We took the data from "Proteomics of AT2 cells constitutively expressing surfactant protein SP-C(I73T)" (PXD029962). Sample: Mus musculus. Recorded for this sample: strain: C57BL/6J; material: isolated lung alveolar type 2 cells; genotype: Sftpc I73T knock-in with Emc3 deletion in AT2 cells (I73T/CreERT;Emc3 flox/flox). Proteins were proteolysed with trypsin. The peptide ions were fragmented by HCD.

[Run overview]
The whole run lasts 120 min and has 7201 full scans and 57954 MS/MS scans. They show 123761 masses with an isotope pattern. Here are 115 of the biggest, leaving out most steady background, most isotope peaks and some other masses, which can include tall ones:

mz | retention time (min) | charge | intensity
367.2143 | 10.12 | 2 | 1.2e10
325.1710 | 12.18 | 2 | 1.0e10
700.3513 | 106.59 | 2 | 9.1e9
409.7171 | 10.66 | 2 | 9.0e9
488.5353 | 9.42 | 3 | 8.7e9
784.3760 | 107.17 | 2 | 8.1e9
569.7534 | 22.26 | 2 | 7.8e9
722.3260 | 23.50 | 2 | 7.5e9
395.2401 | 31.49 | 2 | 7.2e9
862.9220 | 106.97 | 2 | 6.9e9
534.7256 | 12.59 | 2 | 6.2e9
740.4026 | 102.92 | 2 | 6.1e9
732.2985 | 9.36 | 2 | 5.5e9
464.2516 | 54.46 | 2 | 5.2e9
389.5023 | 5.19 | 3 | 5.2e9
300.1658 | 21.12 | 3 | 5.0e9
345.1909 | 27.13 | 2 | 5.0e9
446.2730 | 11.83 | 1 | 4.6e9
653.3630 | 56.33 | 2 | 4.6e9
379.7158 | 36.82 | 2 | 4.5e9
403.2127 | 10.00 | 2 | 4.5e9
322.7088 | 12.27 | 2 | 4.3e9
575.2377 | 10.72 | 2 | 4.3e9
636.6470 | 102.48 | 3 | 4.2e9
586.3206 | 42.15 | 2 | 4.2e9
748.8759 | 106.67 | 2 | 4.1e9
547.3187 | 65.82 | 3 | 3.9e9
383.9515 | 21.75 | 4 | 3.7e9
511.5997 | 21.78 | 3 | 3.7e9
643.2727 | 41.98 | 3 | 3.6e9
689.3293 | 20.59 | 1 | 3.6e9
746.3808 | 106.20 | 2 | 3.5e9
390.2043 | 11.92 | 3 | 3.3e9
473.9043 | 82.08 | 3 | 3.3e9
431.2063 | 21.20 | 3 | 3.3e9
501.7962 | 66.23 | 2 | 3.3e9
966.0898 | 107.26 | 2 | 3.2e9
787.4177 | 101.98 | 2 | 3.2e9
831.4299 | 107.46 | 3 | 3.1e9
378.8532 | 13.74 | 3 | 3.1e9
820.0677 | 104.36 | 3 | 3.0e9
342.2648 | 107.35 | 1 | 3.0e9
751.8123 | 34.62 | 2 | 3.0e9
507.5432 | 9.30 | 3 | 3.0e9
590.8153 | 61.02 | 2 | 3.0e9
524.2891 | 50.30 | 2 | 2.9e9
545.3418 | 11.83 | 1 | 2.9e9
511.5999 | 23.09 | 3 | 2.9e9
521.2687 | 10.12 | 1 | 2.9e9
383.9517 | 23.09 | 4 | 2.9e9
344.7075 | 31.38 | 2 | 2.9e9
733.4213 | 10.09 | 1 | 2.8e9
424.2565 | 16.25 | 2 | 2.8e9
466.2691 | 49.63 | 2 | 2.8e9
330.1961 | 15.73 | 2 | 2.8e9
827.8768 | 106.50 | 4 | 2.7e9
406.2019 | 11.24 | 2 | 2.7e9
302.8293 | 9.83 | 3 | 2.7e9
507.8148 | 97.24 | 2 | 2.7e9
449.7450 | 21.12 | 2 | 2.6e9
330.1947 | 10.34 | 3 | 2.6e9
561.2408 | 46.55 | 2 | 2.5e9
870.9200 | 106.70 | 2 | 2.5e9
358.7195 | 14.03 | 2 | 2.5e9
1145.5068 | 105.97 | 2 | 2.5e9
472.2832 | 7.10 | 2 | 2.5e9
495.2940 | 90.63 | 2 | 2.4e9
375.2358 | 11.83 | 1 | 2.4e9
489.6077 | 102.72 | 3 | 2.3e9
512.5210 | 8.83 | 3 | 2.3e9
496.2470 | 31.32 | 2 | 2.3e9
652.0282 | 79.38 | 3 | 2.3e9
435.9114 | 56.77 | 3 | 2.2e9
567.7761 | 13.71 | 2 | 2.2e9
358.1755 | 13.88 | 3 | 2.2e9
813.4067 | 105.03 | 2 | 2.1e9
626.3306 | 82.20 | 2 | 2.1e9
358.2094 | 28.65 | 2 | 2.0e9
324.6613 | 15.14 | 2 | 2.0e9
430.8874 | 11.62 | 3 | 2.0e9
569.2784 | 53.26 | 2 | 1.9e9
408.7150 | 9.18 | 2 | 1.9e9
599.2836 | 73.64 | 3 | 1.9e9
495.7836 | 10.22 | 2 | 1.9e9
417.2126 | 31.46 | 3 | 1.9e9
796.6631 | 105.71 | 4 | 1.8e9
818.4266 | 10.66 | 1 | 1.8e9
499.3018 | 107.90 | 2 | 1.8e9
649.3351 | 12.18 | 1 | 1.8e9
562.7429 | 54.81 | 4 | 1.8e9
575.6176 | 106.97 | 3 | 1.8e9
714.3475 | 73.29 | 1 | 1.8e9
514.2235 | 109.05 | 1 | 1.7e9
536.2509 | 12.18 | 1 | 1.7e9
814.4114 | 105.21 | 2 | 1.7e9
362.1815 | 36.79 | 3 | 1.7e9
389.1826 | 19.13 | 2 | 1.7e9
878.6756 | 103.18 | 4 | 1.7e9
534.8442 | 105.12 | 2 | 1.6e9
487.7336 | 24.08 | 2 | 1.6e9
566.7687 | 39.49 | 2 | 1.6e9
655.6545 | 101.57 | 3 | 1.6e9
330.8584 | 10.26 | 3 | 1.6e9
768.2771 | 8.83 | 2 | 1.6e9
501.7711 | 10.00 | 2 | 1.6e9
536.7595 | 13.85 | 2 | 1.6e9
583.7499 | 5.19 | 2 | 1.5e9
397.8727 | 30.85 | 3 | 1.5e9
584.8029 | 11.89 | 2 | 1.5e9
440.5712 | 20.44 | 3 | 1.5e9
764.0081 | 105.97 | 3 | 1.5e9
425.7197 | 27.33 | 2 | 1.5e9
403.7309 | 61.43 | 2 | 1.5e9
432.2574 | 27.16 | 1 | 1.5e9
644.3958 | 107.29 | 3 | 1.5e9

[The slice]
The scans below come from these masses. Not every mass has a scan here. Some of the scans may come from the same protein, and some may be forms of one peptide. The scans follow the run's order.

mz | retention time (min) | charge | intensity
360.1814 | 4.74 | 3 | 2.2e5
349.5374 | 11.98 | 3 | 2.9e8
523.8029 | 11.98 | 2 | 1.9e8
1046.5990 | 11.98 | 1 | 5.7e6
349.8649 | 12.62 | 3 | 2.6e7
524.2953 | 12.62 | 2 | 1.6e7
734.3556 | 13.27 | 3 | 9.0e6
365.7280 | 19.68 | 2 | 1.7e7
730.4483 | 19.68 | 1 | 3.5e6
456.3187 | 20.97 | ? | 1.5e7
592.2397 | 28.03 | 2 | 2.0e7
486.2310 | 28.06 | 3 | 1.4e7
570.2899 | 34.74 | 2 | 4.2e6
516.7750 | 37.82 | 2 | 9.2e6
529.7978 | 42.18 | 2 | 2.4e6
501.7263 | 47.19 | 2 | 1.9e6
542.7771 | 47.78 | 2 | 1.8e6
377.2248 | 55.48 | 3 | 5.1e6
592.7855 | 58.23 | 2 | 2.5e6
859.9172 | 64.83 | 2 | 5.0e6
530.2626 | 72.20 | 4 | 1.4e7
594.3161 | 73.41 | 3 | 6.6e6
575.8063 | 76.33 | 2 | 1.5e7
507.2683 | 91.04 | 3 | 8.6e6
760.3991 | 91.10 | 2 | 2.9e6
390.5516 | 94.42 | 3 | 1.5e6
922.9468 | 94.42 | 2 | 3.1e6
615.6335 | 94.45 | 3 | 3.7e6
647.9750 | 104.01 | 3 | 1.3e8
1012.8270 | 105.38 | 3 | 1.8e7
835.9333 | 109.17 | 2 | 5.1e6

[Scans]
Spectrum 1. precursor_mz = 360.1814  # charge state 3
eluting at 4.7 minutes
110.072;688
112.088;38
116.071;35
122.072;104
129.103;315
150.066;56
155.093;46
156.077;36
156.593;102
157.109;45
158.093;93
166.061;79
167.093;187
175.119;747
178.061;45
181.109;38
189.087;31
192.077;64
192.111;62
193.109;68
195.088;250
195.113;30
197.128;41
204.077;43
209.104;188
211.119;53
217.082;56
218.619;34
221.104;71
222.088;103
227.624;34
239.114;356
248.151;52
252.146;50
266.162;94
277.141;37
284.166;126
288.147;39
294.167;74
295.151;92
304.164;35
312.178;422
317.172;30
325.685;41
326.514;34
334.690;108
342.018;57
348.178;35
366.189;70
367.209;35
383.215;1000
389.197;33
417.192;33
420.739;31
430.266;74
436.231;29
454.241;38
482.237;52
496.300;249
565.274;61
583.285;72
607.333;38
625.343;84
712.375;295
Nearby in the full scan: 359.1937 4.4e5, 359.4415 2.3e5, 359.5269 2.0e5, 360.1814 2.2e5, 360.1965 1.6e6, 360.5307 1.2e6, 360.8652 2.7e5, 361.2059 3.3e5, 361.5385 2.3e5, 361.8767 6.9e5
Peak assignments: y1 175.119, b2 288.147, b3 417.192, b3^2 209.104, y1-H2O 157.109, y1-NH3 158.093, a3 389.197, imm R-NH3 112.088
First choice: RMEEETKR
Est. probability: 0.60
Could also be: anything else [0.40]
From: Phosphatidylinositol transfer protein alpha isoform (Pitpna, P53810), if the peptide is right

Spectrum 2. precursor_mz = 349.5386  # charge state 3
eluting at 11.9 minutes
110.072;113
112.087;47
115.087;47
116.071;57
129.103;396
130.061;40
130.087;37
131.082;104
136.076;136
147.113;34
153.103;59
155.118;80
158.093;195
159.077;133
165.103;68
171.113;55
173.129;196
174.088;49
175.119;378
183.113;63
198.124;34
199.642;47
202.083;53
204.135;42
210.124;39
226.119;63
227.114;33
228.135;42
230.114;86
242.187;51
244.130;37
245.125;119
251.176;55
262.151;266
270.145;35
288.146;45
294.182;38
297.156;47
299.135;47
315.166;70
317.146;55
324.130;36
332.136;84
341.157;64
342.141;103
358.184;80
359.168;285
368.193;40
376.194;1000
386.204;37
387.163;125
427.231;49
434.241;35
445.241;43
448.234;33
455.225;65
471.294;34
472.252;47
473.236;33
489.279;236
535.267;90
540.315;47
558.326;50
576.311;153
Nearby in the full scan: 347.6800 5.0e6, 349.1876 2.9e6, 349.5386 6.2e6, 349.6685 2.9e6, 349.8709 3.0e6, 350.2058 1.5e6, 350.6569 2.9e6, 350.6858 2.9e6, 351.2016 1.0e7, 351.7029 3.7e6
Peak assignments: y1 175.119, y2 262.151, y3 376.194, y4 489.279, y5 576.311, b2 242.187, b5 471.294, b6 558.326, y1-NH3 158.093, y2-NH3 245.125, y3-H2O 358.184, y3-NH3 359.168, y4-NH3 472.252, b6-H2O 540.315, int(SA-CO) 131.082, int(SA) 159.077, int(NS-CO) 174.088, int(NS) 202.083, int(LN) 228.135, int(SAA) 230.114, int(SLN-H2O) 297.156, int(SLN) 315.166, int(SAAS) 317.146, int(ASLN) 386.204, imm R-NH3 112.087
First choice: LKSAASLNSR
Est. probability: 0.98
From: Serine protease 1 (PRSS1, P00760, Bos taurus), a common contaminant

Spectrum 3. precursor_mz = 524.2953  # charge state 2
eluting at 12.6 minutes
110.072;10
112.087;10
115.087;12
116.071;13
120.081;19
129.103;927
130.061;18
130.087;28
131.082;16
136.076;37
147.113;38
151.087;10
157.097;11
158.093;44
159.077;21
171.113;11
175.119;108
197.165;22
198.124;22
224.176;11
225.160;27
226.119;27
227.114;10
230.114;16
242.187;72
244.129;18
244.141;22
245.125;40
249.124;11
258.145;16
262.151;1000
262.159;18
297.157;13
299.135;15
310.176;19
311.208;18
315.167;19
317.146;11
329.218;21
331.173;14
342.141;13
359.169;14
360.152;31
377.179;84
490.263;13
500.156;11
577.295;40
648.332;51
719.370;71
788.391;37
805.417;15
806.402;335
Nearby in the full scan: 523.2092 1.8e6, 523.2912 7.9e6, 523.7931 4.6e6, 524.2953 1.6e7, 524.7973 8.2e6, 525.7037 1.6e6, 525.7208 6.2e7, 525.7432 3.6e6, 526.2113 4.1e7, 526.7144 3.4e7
Relative to scan 2, the neutral mass is about 0.98 Da heavier. The peaks in common include that scan's b2, y1 and y2. Moved by the same mass: that scan's y3 to 377.179, y4 to 490.263, y5 to 577.295.
Peak assignments: y1 175.119, y2 262.151, y3 377.179, y4 490.263, y5 577.295, y6 648.332, y7 719.370, y8 806.402, b2 242.187, b3 329.218, y1-NH3 158.093, y2-H2O 244.141, y2-NH3 245.125, y3-H2O 359.169, y3-NH3 360.152, y8-H2O 788.391, b2-H2O 224.176, b2-NH3 225.160, b3-H2O 311.208, int(SA-CO) 131.082, int(SA) 159.077, int(SAA) 230.114, int(SAAS) 317.146, imm R-NH3 112.087
First choice: LKSAASLN(deam)SR
Est. probability: 0.99
From: Serine protease 1 (PRSS1, P00760, Bos taurus), a common contaminant

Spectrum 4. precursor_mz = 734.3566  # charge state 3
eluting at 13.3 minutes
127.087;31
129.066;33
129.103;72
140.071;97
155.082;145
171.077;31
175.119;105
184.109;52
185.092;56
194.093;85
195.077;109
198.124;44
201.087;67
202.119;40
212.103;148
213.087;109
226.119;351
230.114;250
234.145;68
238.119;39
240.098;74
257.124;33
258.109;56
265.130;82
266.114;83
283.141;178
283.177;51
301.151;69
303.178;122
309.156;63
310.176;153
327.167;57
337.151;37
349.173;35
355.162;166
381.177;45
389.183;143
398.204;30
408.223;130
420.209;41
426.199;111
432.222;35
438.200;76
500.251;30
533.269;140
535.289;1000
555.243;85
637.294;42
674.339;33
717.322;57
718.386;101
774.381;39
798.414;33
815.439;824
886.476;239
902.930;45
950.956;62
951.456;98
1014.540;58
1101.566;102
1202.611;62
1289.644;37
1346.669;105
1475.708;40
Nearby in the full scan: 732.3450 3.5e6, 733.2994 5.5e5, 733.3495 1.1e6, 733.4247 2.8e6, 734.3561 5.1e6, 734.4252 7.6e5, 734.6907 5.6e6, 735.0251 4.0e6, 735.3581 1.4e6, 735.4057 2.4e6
Peak assignments: y1 175.119, y3 303.178, y4 432.222, y5 533.269, y7 718.386, y8 815.439, y8^2 408.223, y9 886.476, y10 1014.540, y11 1101.566, y12 1202.611, y13 1289.644, y14 1346.669, y15 1475.708, y20^2 950.956, b2 230.114, b3 301.151, b4 398.204, y8-NH3 798.414, b2-H2O 212.103, b2-NH3 213.087, b3-H2O 283.141, b4-NH3 381.177, b5-NH3 438.200, b7-H2O 637.294, a2 202.119, int(PG-CO) 127.087, int(GA) 129.066, int(PG) 155.082, int(AE) 201.087, int(APG) 226.119, int(GAE-H2O) 240.098, int(GAE) 258.109, int(PGK) 283.177, int(TAPG) 327.167, int(PGAE) 355.162, int(PGAEA) 426.199, int(PGAEAE) 555.243, y20^2 iso1 951.456
First choice: QTAPGAEAEGSTSQAPGKTEGAR
Est. probability: 0.99
From: Alpha-taxilin (Txlna, Q6PAM1)

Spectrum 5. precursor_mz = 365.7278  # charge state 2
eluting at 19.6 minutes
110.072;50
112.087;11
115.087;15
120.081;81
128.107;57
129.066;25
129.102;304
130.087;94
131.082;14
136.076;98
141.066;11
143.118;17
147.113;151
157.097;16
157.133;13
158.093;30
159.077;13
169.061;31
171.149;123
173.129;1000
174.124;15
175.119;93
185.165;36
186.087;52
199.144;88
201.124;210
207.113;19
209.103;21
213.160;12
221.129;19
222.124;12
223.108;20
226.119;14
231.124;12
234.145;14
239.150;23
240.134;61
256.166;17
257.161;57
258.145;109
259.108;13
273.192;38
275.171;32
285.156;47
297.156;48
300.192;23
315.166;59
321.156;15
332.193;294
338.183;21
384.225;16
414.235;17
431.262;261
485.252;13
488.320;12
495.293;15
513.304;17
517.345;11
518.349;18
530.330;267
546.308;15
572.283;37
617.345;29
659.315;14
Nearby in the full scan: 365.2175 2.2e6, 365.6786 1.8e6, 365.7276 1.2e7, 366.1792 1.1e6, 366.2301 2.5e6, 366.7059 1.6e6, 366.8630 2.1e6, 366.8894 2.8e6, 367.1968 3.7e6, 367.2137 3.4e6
Peak assignments: y1 147.113, y2 275.171, y3 332.193, y4 431.262, y5 530.330, b2 201.124, b3 300.192, y1-H2O 129.102, y1-NH3 130.087, y2-H2O 257.161, y2-NH3 258.145, y3-NH3 315.166, y4-NH3 414.235, y5-NH3 513.304, a2 173.129, int(VG) 157.097, int(GQ-CO) 158.093, int(VV-CO) 171.149, int(LV-CO) 185.165, int(GQ) 186.087, int(VV) 199.144, int(LV) 213.160, int(VVG) 256.166, int(VGQ) 285.156, int(VVGQ) 384.225
First choice: SLVVGQK
Est. probability: 0.99
From: Protein-glutamine gamma-glutamyltransferase 2 (Tgm2, P21981)

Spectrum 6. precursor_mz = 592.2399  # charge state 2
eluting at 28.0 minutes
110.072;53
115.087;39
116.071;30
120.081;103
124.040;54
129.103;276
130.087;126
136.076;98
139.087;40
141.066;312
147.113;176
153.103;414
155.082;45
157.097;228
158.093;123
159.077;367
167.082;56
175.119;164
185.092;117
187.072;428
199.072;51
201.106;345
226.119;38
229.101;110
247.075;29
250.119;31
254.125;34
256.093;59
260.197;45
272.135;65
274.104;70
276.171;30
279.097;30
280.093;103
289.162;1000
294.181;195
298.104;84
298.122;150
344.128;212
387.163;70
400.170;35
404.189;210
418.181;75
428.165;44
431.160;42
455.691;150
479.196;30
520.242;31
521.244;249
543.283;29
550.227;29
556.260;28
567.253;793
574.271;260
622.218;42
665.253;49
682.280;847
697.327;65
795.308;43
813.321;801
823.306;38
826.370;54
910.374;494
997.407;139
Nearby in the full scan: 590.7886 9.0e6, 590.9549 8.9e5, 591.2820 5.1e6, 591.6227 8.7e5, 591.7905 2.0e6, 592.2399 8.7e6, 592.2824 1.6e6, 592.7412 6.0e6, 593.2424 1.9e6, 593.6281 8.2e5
Peak assignments: none made
First choice: unknown

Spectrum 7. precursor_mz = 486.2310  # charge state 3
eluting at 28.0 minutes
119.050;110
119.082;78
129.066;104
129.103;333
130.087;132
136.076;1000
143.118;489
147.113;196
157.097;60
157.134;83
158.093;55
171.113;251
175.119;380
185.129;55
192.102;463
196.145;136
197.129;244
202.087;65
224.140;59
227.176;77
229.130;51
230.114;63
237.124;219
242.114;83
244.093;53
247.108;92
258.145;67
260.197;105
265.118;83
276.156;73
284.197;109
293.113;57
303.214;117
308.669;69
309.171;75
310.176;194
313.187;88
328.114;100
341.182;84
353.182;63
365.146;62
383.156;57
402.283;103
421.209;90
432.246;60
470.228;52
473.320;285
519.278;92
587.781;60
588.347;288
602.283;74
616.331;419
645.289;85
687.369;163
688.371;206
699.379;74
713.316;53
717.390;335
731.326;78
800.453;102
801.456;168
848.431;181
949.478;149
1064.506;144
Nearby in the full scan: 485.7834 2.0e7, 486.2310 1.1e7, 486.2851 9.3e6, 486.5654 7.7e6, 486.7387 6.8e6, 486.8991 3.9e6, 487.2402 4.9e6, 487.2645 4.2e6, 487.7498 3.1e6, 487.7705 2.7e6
Peak assignments: y1 175.119, y2 303.214, y3 402.283, y4 473.320, y5 588.347, y6 717.390, y7 848.431, y8 949.478, y9 1064.506, b2 265.118, y1-NH3 158.093, y6-H2O 699.379, y10-H2O^2 587.781, b2-H2O 247.108, a2 237.124, imm Y 136.076
First choice: YTQDTMEDAVKR
Est. probability: 0.99
From: von Willebrand factor A domain-containing protein 5A (Vwa5a, Q99KC8)
Probably co-isolated: AVIAPSGVEK, 2+, precursor 485.78. Ions: y1 147.113, b2 171.113, y2 276.156, b3 284.197, y4 432.246, y5 519.278, y6 616.331, y7 687.369, y8 800.453

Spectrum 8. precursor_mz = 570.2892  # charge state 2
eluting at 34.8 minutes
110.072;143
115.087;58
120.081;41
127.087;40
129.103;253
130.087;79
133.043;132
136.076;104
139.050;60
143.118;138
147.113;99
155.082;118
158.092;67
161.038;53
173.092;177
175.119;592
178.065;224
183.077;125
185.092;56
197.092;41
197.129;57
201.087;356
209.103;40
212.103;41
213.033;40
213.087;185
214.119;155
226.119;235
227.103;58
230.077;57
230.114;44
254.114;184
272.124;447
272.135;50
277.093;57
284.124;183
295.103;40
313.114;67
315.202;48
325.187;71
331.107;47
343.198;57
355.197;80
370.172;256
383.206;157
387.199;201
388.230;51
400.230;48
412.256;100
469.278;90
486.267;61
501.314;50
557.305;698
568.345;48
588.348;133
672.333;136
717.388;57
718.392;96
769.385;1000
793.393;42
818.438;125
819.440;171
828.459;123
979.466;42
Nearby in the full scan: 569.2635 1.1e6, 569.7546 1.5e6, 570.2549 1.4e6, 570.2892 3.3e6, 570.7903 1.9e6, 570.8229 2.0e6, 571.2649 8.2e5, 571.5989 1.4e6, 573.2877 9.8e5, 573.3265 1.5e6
Peak assignments: y1 175.119, y3 387.199, y4 486.267, y5 557.305, y6 672.333, y7 769.385, b2 201.087, b3 272.124, y1-NH3 158.092, y2-H2O 272.135, y3-NH3 370.172, b2-H2O 183.077, b3-H2O 254.114, a2 173.092, int(PD-CO) 185.092, int(VP) 197.129, int(PD) 213.087, int(PDA) 284.124
First choice: EAAVPDAVPDR
Est. probability: 0.99
From: Band 4.1-like protein 2 (Epb41l2, O70318)
Probably co-isolated: C(cam)C(cam)TESLVNR, 2+, precursor 569.75. Ions: y3 388.230, y4 501.314, y5 588.348, y6 717.388, y7 818.438

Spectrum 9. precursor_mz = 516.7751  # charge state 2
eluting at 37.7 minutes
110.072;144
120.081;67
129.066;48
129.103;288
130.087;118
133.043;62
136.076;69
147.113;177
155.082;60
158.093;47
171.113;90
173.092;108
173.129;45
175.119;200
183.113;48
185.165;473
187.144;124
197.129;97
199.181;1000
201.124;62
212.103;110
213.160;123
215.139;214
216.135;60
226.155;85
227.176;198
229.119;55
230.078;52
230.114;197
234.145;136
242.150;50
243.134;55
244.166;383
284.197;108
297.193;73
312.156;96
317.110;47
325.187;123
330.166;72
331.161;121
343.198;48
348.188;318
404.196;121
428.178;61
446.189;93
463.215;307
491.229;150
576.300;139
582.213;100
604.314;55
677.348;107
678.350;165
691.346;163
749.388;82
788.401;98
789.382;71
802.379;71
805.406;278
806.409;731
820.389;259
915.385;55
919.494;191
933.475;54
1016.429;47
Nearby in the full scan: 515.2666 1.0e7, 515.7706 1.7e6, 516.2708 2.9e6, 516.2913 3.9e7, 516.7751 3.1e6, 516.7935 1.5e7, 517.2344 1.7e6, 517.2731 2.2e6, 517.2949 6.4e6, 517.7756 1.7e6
Peak assignments: y1 147.113, y2 244.166, y3 404.196, y4 491.229, y5 604.314, y6 691.346, y7 820.389, y8 933.475, b2 213.160, b7 789.382, y1-H2O 129.103, y1-NH3 130.087, y2-H2O 226.155, y7-H2O 802.379, a2 185.165, int(LES-H2O) 312.156, int(LES) 330.166, imm C(cam) 133.043
First choice: VLESLSC(cam)PK
Est. probability: 0.99
From: GDH/6PGL endoplasmic bifunctional protein (H6pd, Q8CFX1)
Probably co-isolated: ILGATIDNSK, 2+, precursor 516.29. Ions: b2 227.176, y2 234.145, b3 284.197, y3 348.188, y4 463.215, y5 576.300, y6 677.348, y8 805.406

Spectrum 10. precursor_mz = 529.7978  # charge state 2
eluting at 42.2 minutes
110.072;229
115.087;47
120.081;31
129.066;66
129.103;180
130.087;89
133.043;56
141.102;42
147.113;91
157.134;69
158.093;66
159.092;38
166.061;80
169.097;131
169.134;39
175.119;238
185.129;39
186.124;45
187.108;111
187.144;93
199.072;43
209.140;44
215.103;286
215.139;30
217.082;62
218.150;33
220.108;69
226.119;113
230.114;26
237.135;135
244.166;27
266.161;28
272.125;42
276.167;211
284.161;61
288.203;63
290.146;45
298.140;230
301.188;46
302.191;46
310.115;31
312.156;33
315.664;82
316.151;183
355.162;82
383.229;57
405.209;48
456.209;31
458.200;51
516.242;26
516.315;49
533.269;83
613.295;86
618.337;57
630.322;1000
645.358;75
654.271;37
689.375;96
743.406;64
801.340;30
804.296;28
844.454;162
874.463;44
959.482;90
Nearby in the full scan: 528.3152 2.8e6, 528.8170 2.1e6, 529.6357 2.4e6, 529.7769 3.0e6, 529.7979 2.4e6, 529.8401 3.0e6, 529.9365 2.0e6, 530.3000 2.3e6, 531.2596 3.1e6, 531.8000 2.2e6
Peak assignments: y1 175.119, y2 288.203, y4 516.315, y5 645.358, y7 874.463, b2 185.129, y1-NH3 158.093, a2 157.134
First choice: LATQEVELR
Est. probability: 0.90
From: Dynein, axonemal, heavy chain 9 (Dnah9, B1AR51)

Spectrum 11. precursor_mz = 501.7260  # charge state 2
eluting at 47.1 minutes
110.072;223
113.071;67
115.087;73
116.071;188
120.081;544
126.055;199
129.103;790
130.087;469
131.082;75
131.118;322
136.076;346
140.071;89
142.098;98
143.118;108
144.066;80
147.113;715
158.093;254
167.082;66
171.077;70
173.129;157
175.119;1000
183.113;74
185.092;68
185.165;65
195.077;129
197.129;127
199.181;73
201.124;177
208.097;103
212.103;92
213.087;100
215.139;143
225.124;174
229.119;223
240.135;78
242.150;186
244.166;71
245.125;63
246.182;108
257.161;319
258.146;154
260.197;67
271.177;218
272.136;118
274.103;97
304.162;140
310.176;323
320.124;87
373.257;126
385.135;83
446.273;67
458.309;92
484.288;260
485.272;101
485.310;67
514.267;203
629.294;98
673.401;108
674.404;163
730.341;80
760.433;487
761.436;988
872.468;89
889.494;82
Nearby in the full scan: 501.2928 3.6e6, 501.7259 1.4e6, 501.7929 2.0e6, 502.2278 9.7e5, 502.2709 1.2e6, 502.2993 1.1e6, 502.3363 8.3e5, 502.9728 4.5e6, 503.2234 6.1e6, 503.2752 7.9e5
Peak assignments: y1 147.113, y2 310.176, y4 514.267, y5 629.294, y6 730.341, b1 144.066, y1-H2O 129.103, y1-NH3 130.087, a1 116.071, int(TDG) 274.103, int(DGF) 320.124, imm F 120.081, imm Y 136.076
First choice: (ac)-TETDGFYK
Est. probability: 0.99
From: Caspase-6 (Casp6, O08738)

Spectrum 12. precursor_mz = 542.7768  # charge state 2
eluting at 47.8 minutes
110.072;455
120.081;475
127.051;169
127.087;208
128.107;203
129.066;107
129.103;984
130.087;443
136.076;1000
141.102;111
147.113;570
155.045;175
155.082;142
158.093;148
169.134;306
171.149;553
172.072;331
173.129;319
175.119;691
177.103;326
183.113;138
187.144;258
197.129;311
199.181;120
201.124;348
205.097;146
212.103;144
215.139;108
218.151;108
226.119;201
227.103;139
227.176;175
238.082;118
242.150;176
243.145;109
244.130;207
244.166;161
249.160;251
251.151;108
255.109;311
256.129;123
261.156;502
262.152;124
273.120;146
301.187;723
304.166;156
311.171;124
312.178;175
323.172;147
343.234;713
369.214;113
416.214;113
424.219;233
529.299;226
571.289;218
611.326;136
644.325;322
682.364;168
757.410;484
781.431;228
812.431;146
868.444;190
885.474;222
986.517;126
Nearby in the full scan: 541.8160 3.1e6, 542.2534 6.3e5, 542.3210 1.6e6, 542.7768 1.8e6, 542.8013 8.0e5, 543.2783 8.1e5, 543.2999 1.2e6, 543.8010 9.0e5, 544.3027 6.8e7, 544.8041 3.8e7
Peak assignments: y1 147.113, y2 261.156, y3 424.219, y4 571.289, y6 812.431, b2 172.072, b3 273.120, y1-H2O 129.103, y1-NH3 130.087, y2-H2O 243.145, y2-NH3 244.130, b2-NH3 155.045, b3-H2O 255.109, imm F 120.081, imm Y 136.076
First choice: GNTLQFYNK
Est. probability: 0.99
From: Oxygen-regulated protein 1 (Rp1, A0A140LHJ6)
Probably co-isolated: VTQLDLDGPK, 2+, precursor 543.30. Ions: b2 201.124, y2 244.166, y3 301.187, y4 416.214, y5 529.299, y6 644.325, y7 757.410, y8 885.474, y9 986.517

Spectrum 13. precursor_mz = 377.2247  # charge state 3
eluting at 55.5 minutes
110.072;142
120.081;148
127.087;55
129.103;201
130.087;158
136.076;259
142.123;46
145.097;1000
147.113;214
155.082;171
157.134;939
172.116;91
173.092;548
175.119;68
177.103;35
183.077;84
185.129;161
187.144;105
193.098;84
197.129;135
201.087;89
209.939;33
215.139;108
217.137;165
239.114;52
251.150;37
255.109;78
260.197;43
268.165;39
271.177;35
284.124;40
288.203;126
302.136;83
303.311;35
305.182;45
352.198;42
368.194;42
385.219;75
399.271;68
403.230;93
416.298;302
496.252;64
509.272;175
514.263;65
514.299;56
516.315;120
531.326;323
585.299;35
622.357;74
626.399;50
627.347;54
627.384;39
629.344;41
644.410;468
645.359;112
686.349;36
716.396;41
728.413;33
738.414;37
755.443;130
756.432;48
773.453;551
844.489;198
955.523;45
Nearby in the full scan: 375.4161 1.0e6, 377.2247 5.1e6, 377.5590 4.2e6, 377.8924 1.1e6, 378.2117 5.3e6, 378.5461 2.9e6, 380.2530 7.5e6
Peak assignments: y1 147.113, y2 260.197, y3 416.298, y4 531.326, y5 644.410, y6 773.453, y7 844.489, b2 185.129, y1-H2O 129.103, y1-NH3 130.087, y3-NH3 399.271, y4-NH3 514.299, y5-H2O 626.399, y5-NH3 627.384, y6-H2O 755.443, y6-NH3 756.432, b3-H2O 268.165, a2 157.134, int(TA-CO) 145.097, int(TA-H2O) 155.082, int(TA) 173.092, int(AE-H2O) 183.077, int(LT-CO) 187.144, int(LT-H2O) 197.129, int(AE) 201.087, int(LT) 215.139, int(TAE-H2O) 284.124, int(TAE) 302.136, int(IDR) 385.219, int(EIDR) 514.263
First choice: ALTAEIDRLK
Est. probability: 0.99
From: Arginine--tRNA ligase, cytoplasmic (Rars1, Q9D0I9)

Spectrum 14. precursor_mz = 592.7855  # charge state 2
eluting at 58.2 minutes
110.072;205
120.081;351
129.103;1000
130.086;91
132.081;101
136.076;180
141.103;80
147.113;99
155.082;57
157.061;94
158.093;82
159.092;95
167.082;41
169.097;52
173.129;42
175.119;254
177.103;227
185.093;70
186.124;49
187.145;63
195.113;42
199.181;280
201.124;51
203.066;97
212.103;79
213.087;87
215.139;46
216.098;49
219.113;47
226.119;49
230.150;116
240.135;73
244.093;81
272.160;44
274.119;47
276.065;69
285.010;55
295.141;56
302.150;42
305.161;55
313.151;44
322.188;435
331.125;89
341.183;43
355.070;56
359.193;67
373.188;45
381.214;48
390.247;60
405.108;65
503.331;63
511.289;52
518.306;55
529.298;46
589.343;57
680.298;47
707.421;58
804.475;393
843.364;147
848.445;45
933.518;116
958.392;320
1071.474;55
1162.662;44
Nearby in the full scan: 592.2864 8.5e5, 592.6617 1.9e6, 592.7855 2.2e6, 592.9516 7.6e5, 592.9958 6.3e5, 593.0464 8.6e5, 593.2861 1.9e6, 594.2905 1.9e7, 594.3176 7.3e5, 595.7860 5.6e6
Peak assignments: y1 175.119, y2 322.188, y5 680.298, y6 843.364, y7 958.392, y8 1071.474, y1-NH3 158.093, y2-NH3 305.161, a2 199.181, imm F 120.081, imm Y 136.076
First choice: IIDYNEDFR
Est. probability: 0.99
From: Cytoplasmic dynein 2 heavy chain 1 (Dync2h1, Q45VK7)
Probably co-isolated: SDQLGITKEPGFISKR, 3+, precursor 592.66. Ions: b2 203.066, b3 331.125, y3 390.247, y4 503.331, y6 707.421, y7 804.475, y8 933.518, y10 1162.662

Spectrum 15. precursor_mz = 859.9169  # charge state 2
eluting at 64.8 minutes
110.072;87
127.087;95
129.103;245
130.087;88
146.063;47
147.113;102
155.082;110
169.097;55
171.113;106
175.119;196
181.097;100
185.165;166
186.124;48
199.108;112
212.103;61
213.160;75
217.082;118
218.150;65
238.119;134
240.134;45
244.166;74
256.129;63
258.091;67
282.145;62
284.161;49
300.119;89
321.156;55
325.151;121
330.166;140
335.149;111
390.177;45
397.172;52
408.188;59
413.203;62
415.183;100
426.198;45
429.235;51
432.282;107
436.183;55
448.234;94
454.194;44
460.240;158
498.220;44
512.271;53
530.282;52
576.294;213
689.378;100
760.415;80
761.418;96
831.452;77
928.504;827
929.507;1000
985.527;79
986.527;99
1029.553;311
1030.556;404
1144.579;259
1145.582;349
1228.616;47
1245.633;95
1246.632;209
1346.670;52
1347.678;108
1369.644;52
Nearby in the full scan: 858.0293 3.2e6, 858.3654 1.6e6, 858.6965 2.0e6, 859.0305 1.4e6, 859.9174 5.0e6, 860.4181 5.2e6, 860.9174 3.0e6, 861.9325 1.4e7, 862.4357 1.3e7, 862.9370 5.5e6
Peak assignments: y1 175.119, y2 335.149, y3 448.234, y4 576.294, y5 689.378, y6 760.415, y7 831.452, y8 928.504, y9 1029.553, y10 1144.579, y11 1245.633, y12 1346.670, b3-H2O 258.091, int(GPT-H2O) 238.119, int(PAA) 240.134, int(GPT) 256.129, int(PTTD) 415.183, y10 iso1 1145.582
First choice: MSGPTTDTPAAIQIC(cam)R
Est. probability: 0.99
From: Isoform A of Cytosolic acyl coenzyme A thioester hydrolase (Acot7, Q91V12-2) (or a close relative)

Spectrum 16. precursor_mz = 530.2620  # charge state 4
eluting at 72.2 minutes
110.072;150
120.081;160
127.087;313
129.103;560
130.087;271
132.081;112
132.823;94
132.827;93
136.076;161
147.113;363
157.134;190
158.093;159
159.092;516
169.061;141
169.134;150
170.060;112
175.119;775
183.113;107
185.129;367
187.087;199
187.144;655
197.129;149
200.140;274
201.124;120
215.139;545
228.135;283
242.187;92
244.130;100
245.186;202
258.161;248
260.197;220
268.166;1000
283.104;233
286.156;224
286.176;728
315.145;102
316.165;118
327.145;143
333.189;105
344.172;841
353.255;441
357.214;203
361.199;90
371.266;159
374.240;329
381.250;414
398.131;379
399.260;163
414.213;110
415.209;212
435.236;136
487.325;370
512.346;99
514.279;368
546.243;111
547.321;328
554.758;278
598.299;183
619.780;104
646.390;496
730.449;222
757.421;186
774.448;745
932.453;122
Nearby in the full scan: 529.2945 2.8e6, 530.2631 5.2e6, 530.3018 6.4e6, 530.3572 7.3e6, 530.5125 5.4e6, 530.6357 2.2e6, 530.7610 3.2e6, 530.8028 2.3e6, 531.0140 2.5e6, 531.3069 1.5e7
Peak assignments: none made
First choice: no confident match

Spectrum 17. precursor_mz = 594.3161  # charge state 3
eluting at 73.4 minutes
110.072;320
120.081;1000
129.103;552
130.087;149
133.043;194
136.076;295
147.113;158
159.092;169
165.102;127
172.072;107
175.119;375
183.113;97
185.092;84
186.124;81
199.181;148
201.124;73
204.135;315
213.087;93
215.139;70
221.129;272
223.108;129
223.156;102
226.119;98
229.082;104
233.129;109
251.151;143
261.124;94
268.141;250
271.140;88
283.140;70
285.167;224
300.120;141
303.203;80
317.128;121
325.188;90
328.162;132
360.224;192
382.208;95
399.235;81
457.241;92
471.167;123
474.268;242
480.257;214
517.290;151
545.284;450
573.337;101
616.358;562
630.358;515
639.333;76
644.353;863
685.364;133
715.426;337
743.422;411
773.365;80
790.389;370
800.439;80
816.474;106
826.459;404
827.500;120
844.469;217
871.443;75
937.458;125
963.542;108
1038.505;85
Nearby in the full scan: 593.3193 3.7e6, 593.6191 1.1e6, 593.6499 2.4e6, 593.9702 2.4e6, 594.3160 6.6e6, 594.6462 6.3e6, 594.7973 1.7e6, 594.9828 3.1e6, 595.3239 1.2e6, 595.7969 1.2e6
Peak assignments: y1 147.113, y2 204.135, y3 303.203, y4 360.224, y5 474.268, y6 573.337, y7 630.358, y8 790.389, y9 937.458, y10 1038.505, b2 285.167, b4 545.284, b5 644.353, b6 743.422, b7 844.469, y1-H2O 129.103, y1-NH3 130.087, y2-H2O 186.124, y5-NH3 457.241, y8-NH3 773.365, b2-NH3 268.141, b7-H2O 826.459, a4 517.290, a5 616.358, a6 715.426, a7 816.474, int(NG) 172.072, int(VT-H2O) 183.113, int(VT) 201.124, int(PY-CO) 233.129, int(PY) 261.124, int(GVN) 271.140, int(C(cam)GV) 317.128, int(GVNG) 328.162, imm F 120.081, imm C(cam) 133.043, imm Y 136.076
First choice: QRPYVVTFC(cam)GVNGVGK
Est. probability: 0.90
From: Signal recognition particle receptor subunit alpha (Srpra, Q9DBG7)

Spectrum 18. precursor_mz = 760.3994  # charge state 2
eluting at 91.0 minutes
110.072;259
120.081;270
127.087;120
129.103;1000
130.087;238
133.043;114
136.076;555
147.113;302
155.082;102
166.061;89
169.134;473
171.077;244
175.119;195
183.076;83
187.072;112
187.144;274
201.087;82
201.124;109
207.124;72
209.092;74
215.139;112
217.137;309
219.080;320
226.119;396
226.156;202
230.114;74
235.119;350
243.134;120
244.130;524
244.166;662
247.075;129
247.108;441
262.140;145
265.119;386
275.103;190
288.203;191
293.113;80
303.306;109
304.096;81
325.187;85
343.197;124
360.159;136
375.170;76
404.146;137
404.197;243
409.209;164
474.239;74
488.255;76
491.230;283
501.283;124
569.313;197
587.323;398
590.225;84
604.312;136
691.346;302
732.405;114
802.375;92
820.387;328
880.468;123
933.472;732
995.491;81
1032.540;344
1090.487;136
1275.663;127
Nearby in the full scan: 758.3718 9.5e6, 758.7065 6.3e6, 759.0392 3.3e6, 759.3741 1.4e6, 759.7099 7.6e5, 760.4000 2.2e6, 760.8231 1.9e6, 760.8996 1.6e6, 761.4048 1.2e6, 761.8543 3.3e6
Relative to scan 9, the neutral mass is about 487.25 Da heavier. Shared peaks include scan 9's y1, y2, y3, y4, y5, y6, y7 and y8.
Peak assignments: y1 147.113, y2 244.166, y3 404.197, y4 491.230, y5 604.312, y6 691.346, y7 820.387, y8 933.472, y9 1032.540, y11 1275.663, b3 360.159, b4 488.255, b5 587.323, y1-H2O 129.103, y1-NH3 130.087, y2-H2O 226.156, y7-H2O 802.375, b5-H2O 569.313, a2 217.137, int(DKV) 343.197, int(MDK) 375.170, int(MDKV) 474.239, imm C(cam) 133.043
First choice: LMDKVLESLSC(cam)PK
Est. probability: 0.99
From: GDH/6PGL endoplasmic bifunctional protein (H6pd, Q8CFX1)

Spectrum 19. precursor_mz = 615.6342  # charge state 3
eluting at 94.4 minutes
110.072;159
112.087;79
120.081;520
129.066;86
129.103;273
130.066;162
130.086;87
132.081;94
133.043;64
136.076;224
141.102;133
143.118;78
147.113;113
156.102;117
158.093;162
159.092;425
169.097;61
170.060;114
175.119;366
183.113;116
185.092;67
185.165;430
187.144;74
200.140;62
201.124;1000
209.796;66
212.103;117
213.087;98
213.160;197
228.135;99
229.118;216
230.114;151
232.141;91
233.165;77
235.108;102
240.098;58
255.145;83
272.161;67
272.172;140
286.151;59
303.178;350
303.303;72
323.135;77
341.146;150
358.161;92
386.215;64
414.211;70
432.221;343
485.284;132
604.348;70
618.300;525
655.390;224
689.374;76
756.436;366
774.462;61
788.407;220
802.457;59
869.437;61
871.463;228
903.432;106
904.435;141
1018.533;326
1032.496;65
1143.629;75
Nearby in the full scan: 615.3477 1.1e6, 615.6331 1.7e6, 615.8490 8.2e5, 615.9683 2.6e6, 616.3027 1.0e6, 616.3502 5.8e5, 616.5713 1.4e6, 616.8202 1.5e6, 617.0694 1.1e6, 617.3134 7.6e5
Peak assignments: y1 175.119, y2 232.141, y3 303.178, y4 432.221, y5 618.300, y7 788.407, y8 903.432, b2 229.118, b3 358.161, y1-NH3 158.093, y3-NH3 286.151, y4-H2O 414.211, a2 201.124, imm R-NH3 112.087, imm W 159.092
First choice: DIETQVQQDGLWEAGR
Est. probability: 0.99
From: GDH/6PGL endoplasmic bifunctional protein (H6pd, Q8CFX1)
Probably co-isolated: VLFDTGLVNPR, 2+, precursor 615.85. Ions: b2 213.160, y2 272.172, y3 386.215, y4 485.284, y6 655.390, y7 756.436, y8 871.463, y9 1018.533

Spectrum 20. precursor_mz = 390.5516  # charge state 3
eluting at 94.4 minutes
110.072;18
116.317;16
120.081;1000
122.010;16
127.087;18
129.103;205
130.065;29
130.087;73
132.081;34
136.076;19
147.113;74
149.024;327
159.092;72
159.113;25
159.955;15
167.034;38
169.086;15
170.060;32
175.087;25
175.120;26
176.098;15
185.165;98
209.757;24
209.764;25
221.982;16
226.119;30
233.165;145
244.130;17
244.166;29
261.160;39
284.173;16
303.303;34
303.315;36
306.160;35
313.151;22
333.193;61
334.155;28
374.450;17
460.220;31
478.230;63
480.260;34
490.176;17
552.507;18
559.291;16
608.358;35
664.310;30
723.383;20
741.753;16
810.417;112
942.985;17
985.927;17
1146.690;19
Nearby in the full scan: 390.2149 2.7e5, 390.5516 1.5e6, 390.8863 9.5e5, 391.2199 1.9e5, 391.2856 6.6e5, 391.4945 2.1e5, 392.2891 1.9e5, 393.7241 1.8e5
Peak assignments: y1 147.113, y2 333.193, y3 480.260, y4 608.358, y5 723.383, y6 810.417, b2 261.160, y1-H2O 129.103, y1-NH3 130.087, a2 233.165, int(DK) 244.130, int(FW-CO) 306.160, int(FW) 334.155, int(SDKF) 478.230, imm F 120.081, imm W 159.092
First choice: FLVSDKFWK
Est. probability: 0.99
From: Dipeptidyl peptidase 2 (Dpp7, Q9ET22)

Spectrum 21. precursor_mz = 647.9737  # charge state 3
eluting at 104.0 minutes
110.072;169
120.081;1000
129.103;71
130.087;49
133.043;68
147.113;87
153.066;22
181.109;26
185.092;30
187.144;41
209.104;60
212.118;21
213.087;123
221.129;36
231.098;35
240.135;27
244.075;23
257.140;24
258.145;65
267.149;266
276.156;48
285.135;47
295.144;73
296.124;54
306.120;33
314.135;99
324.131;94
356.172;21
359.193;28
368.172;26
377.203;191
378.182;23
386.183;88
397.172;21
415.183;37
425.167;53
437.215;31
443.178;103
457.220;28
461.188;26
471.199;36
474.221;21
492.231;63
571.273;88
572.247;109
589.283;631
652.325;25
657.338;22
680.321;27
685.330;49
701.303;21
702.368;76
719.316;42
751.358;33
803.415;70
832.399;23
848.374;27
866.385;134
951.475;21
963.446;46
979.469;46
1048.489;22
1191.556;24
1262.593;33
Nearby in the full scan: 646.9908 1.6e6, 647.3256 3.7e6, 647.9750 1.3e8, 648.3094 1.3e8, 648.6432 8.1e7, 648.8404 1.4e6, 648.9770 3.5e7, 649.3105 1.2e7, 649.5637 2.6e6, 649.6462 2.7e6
Peak assignments: y1 147.113, y2 276.156, y3 377.203, y4 492.231, y5 589.283, y5^2 295.144, y6 702.368, y7 803.415, y8 963.446, b6^2 359.193, b7 832.399, b8 979.469, y1-H2O 129.103, y1-NH3 130.087, y2-H2O 258.145, y4-H2O 474.221, y5-H2O 571.273, a8 951.475, int(HA-CO) 181.109, int(PD-CO) 185.092, int(HA) 209.104, int(PD) 213.087, int(TE) 231.098, int(FH-CO) 257.140, int(FH) 285.135, int(PDT-H2O) 296.124, int(PDT) 314.135, int(HAD) 324.131, int(FHA) 356.172, int(TFH-H2O) 368.172, int(TFH) 386.183, int(PDTE) 443.178, int(TFHA) 457.220, int(FHAD) 471.199, imm H 110.072, imm F 120.081, imm C(cam) 133.043
First choice: LFTFHADFC(cam)TLPDTEK
Est. probability: 0.75
Could also be: anything else [0.25]

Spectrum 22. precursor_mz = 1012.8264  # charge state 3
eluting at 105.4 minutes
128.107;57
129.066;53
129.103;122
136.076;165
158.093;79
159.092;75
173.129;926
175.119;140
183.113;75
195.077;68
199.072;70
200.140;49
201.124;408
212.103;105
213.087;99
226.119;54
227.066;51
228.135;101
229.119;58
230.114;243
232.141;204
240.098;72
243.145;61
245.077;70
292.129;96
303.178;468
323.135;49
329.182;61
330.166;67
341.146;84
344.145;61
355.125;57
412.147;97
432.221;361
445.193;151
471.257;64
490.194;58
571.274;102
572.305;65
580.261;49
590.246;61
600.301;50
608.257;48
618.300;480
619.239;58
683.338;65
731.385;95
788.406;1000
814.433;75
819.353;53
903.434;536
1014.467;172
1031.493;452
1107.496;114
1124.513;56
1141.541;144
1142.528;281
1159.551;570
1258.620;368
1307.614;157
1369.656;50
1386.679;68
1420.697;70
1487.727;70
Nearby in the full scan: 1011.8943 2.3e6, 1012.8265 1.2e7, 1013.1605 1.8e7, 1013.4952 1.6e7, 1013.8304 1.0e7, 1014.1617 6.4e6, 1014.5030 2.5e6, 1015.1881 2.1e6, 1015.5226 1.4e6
Relative to scan 19, the neutral mass is about 1191.58 Da heavier. Shared peaks include scan 19's y1, y2, y3, y4, y5, y7 and y8. Shifted by that mass: scan 19's b2 to 1420.697 (b12 here).
Peak assignments: y1 175.119, y2 232.141, y3 303.178, y4 432.221, y5 618.300, y6 731.385, y7 788.406, y8 903.434, y9 1031.493, y10 1159.551, y11 1258.620, y12 1386.679, y13 1487.727, b2 201.124, b3 330.166, b4 445.193, b5 608.257, b11 1307.614, b12 1420.697, y1-NH3 158.093, y9-NH3 1014.467, y10-H2O 1141.541, y10-NH3 1142.528, y10-H2O^2 571.274, y12-NH3 1369.656, b2-H2O 183.113, b5-H2O 590.246, b7-H2O 819.353, a2 173.129, a5 580.261, int(AG) 129.066, int(LN-CO) 200.140, int(QT-H2O) 212.103, int(ED-H2O) 227.066, int(LN) 228.135, int(VE) 229.119, int(QT) 230.114, int(NK) 243.145, int(ED) 245.077, int(YQ) 292.129, int(TLN) 329.182, int(VED) 344.145, int(LNKD) 471.257, imm Y 136.076, imm W 159.092
First choice: TVEDYQTLNKDIETQVQQDGLWEAGR
Est. probability: 0.99
From: GDH/6PGL endoplasmic bifunctional protein (H6pd, Q8CFX1)

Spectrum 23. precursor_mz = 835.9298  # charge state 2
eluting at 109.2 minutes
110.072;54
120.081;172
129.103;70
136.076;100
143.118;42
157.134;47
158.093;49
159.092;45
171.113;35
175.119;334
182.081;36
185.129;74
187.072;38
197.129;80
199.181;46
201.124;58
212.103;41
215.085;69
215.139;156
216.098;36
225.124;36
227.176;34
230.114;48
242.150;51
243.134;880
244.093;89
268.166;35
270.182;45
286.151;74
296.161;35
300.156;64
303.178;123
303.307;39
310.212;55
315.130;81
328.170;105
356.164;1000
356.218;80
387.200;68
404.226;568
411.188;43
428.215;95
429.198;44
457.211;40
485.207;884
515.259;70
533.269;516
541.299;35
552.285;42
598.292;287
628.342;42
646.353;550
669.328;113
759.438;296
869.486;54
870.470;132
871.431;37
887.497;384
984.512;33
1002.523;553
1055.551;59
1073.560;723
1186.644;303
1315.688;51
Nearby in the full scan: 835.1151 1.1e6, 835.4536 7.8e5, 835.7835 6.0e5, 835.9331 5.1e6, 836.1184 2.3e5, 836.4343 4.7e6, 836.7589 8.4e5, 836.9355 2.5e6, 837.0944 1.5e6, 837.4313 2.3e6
Peak assignments: y1 175.119, y2 303.178, y3 404.226, y4 533.269, y5 646.353, y6 759.438, y7 887.497, y8 1002.523, y9 1073.560, y10 1186.644, y11 1315.688, b3 356.164, b4 485.207, b5 598.292, b6 669.328, y1-NH3 158.093, y2-NH3 286.151, y3-NH3 387.200, y4-H2O 515.259, y5-H2O 628.342, y7-H2O 869.486, y7-NH3 870.470, y8-H2O 984.512, y9-H2O 1055.551, a2 215.085, a3 328.170, a4 457.211, int(LA-CO) 157.134, int(LA) 185.129, int(AD) 187.072, int(IL-CO) 199.181, int(TQ-H2O) 212.103, int(LE-CO) 215.139, int(DQ-CO) 216.098, int(LE-H2O) 225.124, int(IL) 227.176, int(TQ) 230.114, int(QI) 242.150, int(LE) 243.134, int(DQ) 244.093, int(LAD) 300.156, int(ADQ) 315.130, int(LEL) 356.218, int(LADQ) 428.215, int(ELAD) 429.198
First choice: C(pyrocam)VLELADQILETQR
Est. probability: 0.70
Could also be: anything else [0.30]
From: Intercellular adhesion molecule 1 (Icam1, P13597), if the peptide is right

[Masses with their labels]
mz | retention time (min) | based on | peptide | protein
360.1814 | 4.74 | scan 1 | RMEEETKR (uncertain) | Pitpna, if the peptide is right
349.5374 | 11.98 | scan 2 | LKSAASLNSR | PRSS1 of Bos taurus, a contaminant
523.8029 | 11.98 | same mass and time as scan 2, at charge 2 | LKSAASLNSR | PRSS1 of Bos taurus, a contaminant
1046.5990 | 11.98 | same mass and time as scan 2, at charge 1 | LKSAASLNSR | PRSS1 of Bos taurus, a contaminant
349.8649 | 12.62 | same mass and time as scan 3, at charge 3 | LKSAASLN(deam)SR | PRSS1 of Bos taurus, a contaminant
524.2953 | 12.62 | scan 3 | LKSAASLN(deam)SR | PRSS1 of Bos taurus, a contaminant
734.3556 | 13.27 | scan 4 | QTAPGAEAEGSTSQAPGKTEGAR | Txlna
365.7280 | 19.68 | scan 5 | SLVVGQK | Tgm2
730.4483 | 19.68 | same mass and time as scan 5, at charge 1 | SLVVGQK | Tgm2
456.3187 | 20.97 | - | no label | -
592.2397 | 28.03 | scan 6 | no label | -
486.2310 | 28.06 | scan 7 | YTQDTMEDAVKR | Vwa5a
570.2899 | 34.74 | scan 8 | EAAVPDAVPDR | Epb41l2
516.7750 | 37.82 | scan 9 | VLESLSC(cam)PK | H6pd
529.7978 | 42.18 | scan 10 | LATQEVELR | Dnah9
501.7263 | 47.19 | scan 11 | (ac)-TETDGFYK | Casp6
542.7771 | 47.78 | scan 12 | GNTLQFYNK | Rp1
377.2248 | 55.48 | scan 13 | ALTAEIDRLK | Rars1
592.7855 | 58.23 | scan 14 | IIDYNEDFR | Dync2h1
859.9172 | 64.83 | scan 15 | MSGPTTDTPAAIQIC(cam)R | Acot7 (or a close relative)
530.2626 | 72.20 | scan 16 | no label | -
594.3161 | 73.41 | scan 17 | QRPYVVTFC(cam)GVNGVGK | Srpra
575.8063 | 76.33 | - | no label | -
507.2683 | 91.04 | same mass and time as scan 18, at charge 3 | LMDKVLESLSC(cam)PK | H6pd
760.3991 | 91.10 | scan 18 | LMDKVLESLSC(cam)PK | H6pd
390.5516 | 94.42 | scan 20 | FLVSDKFWK | Dpp7
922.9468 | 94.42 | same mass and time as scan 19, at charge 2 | DIETQVQQDGLWEAGR | H6pd
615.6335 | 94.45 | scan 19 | DIETQVQQDGLWEAGR | H6pd
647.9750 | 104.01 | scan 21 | LFTFHADFC(cam)TLPDTEK (uncertain) | -
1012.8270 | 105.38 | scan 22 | TVEDYQTLNKDIETQVQQDGLWEAGR | H6pd
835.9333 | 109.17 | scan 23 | C(pyrocam)VLELADQILETQR (uncertain) | Icam1, if the peptide is right

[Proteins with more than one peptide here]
- Scans 9, 18, 19 and 22: 4 peptides of GDH/6PGL endoplasmic bifunctional protein (H6pd, Q8CFX1). These scans cover residues 73-85 and 110-135 of its 789 residues.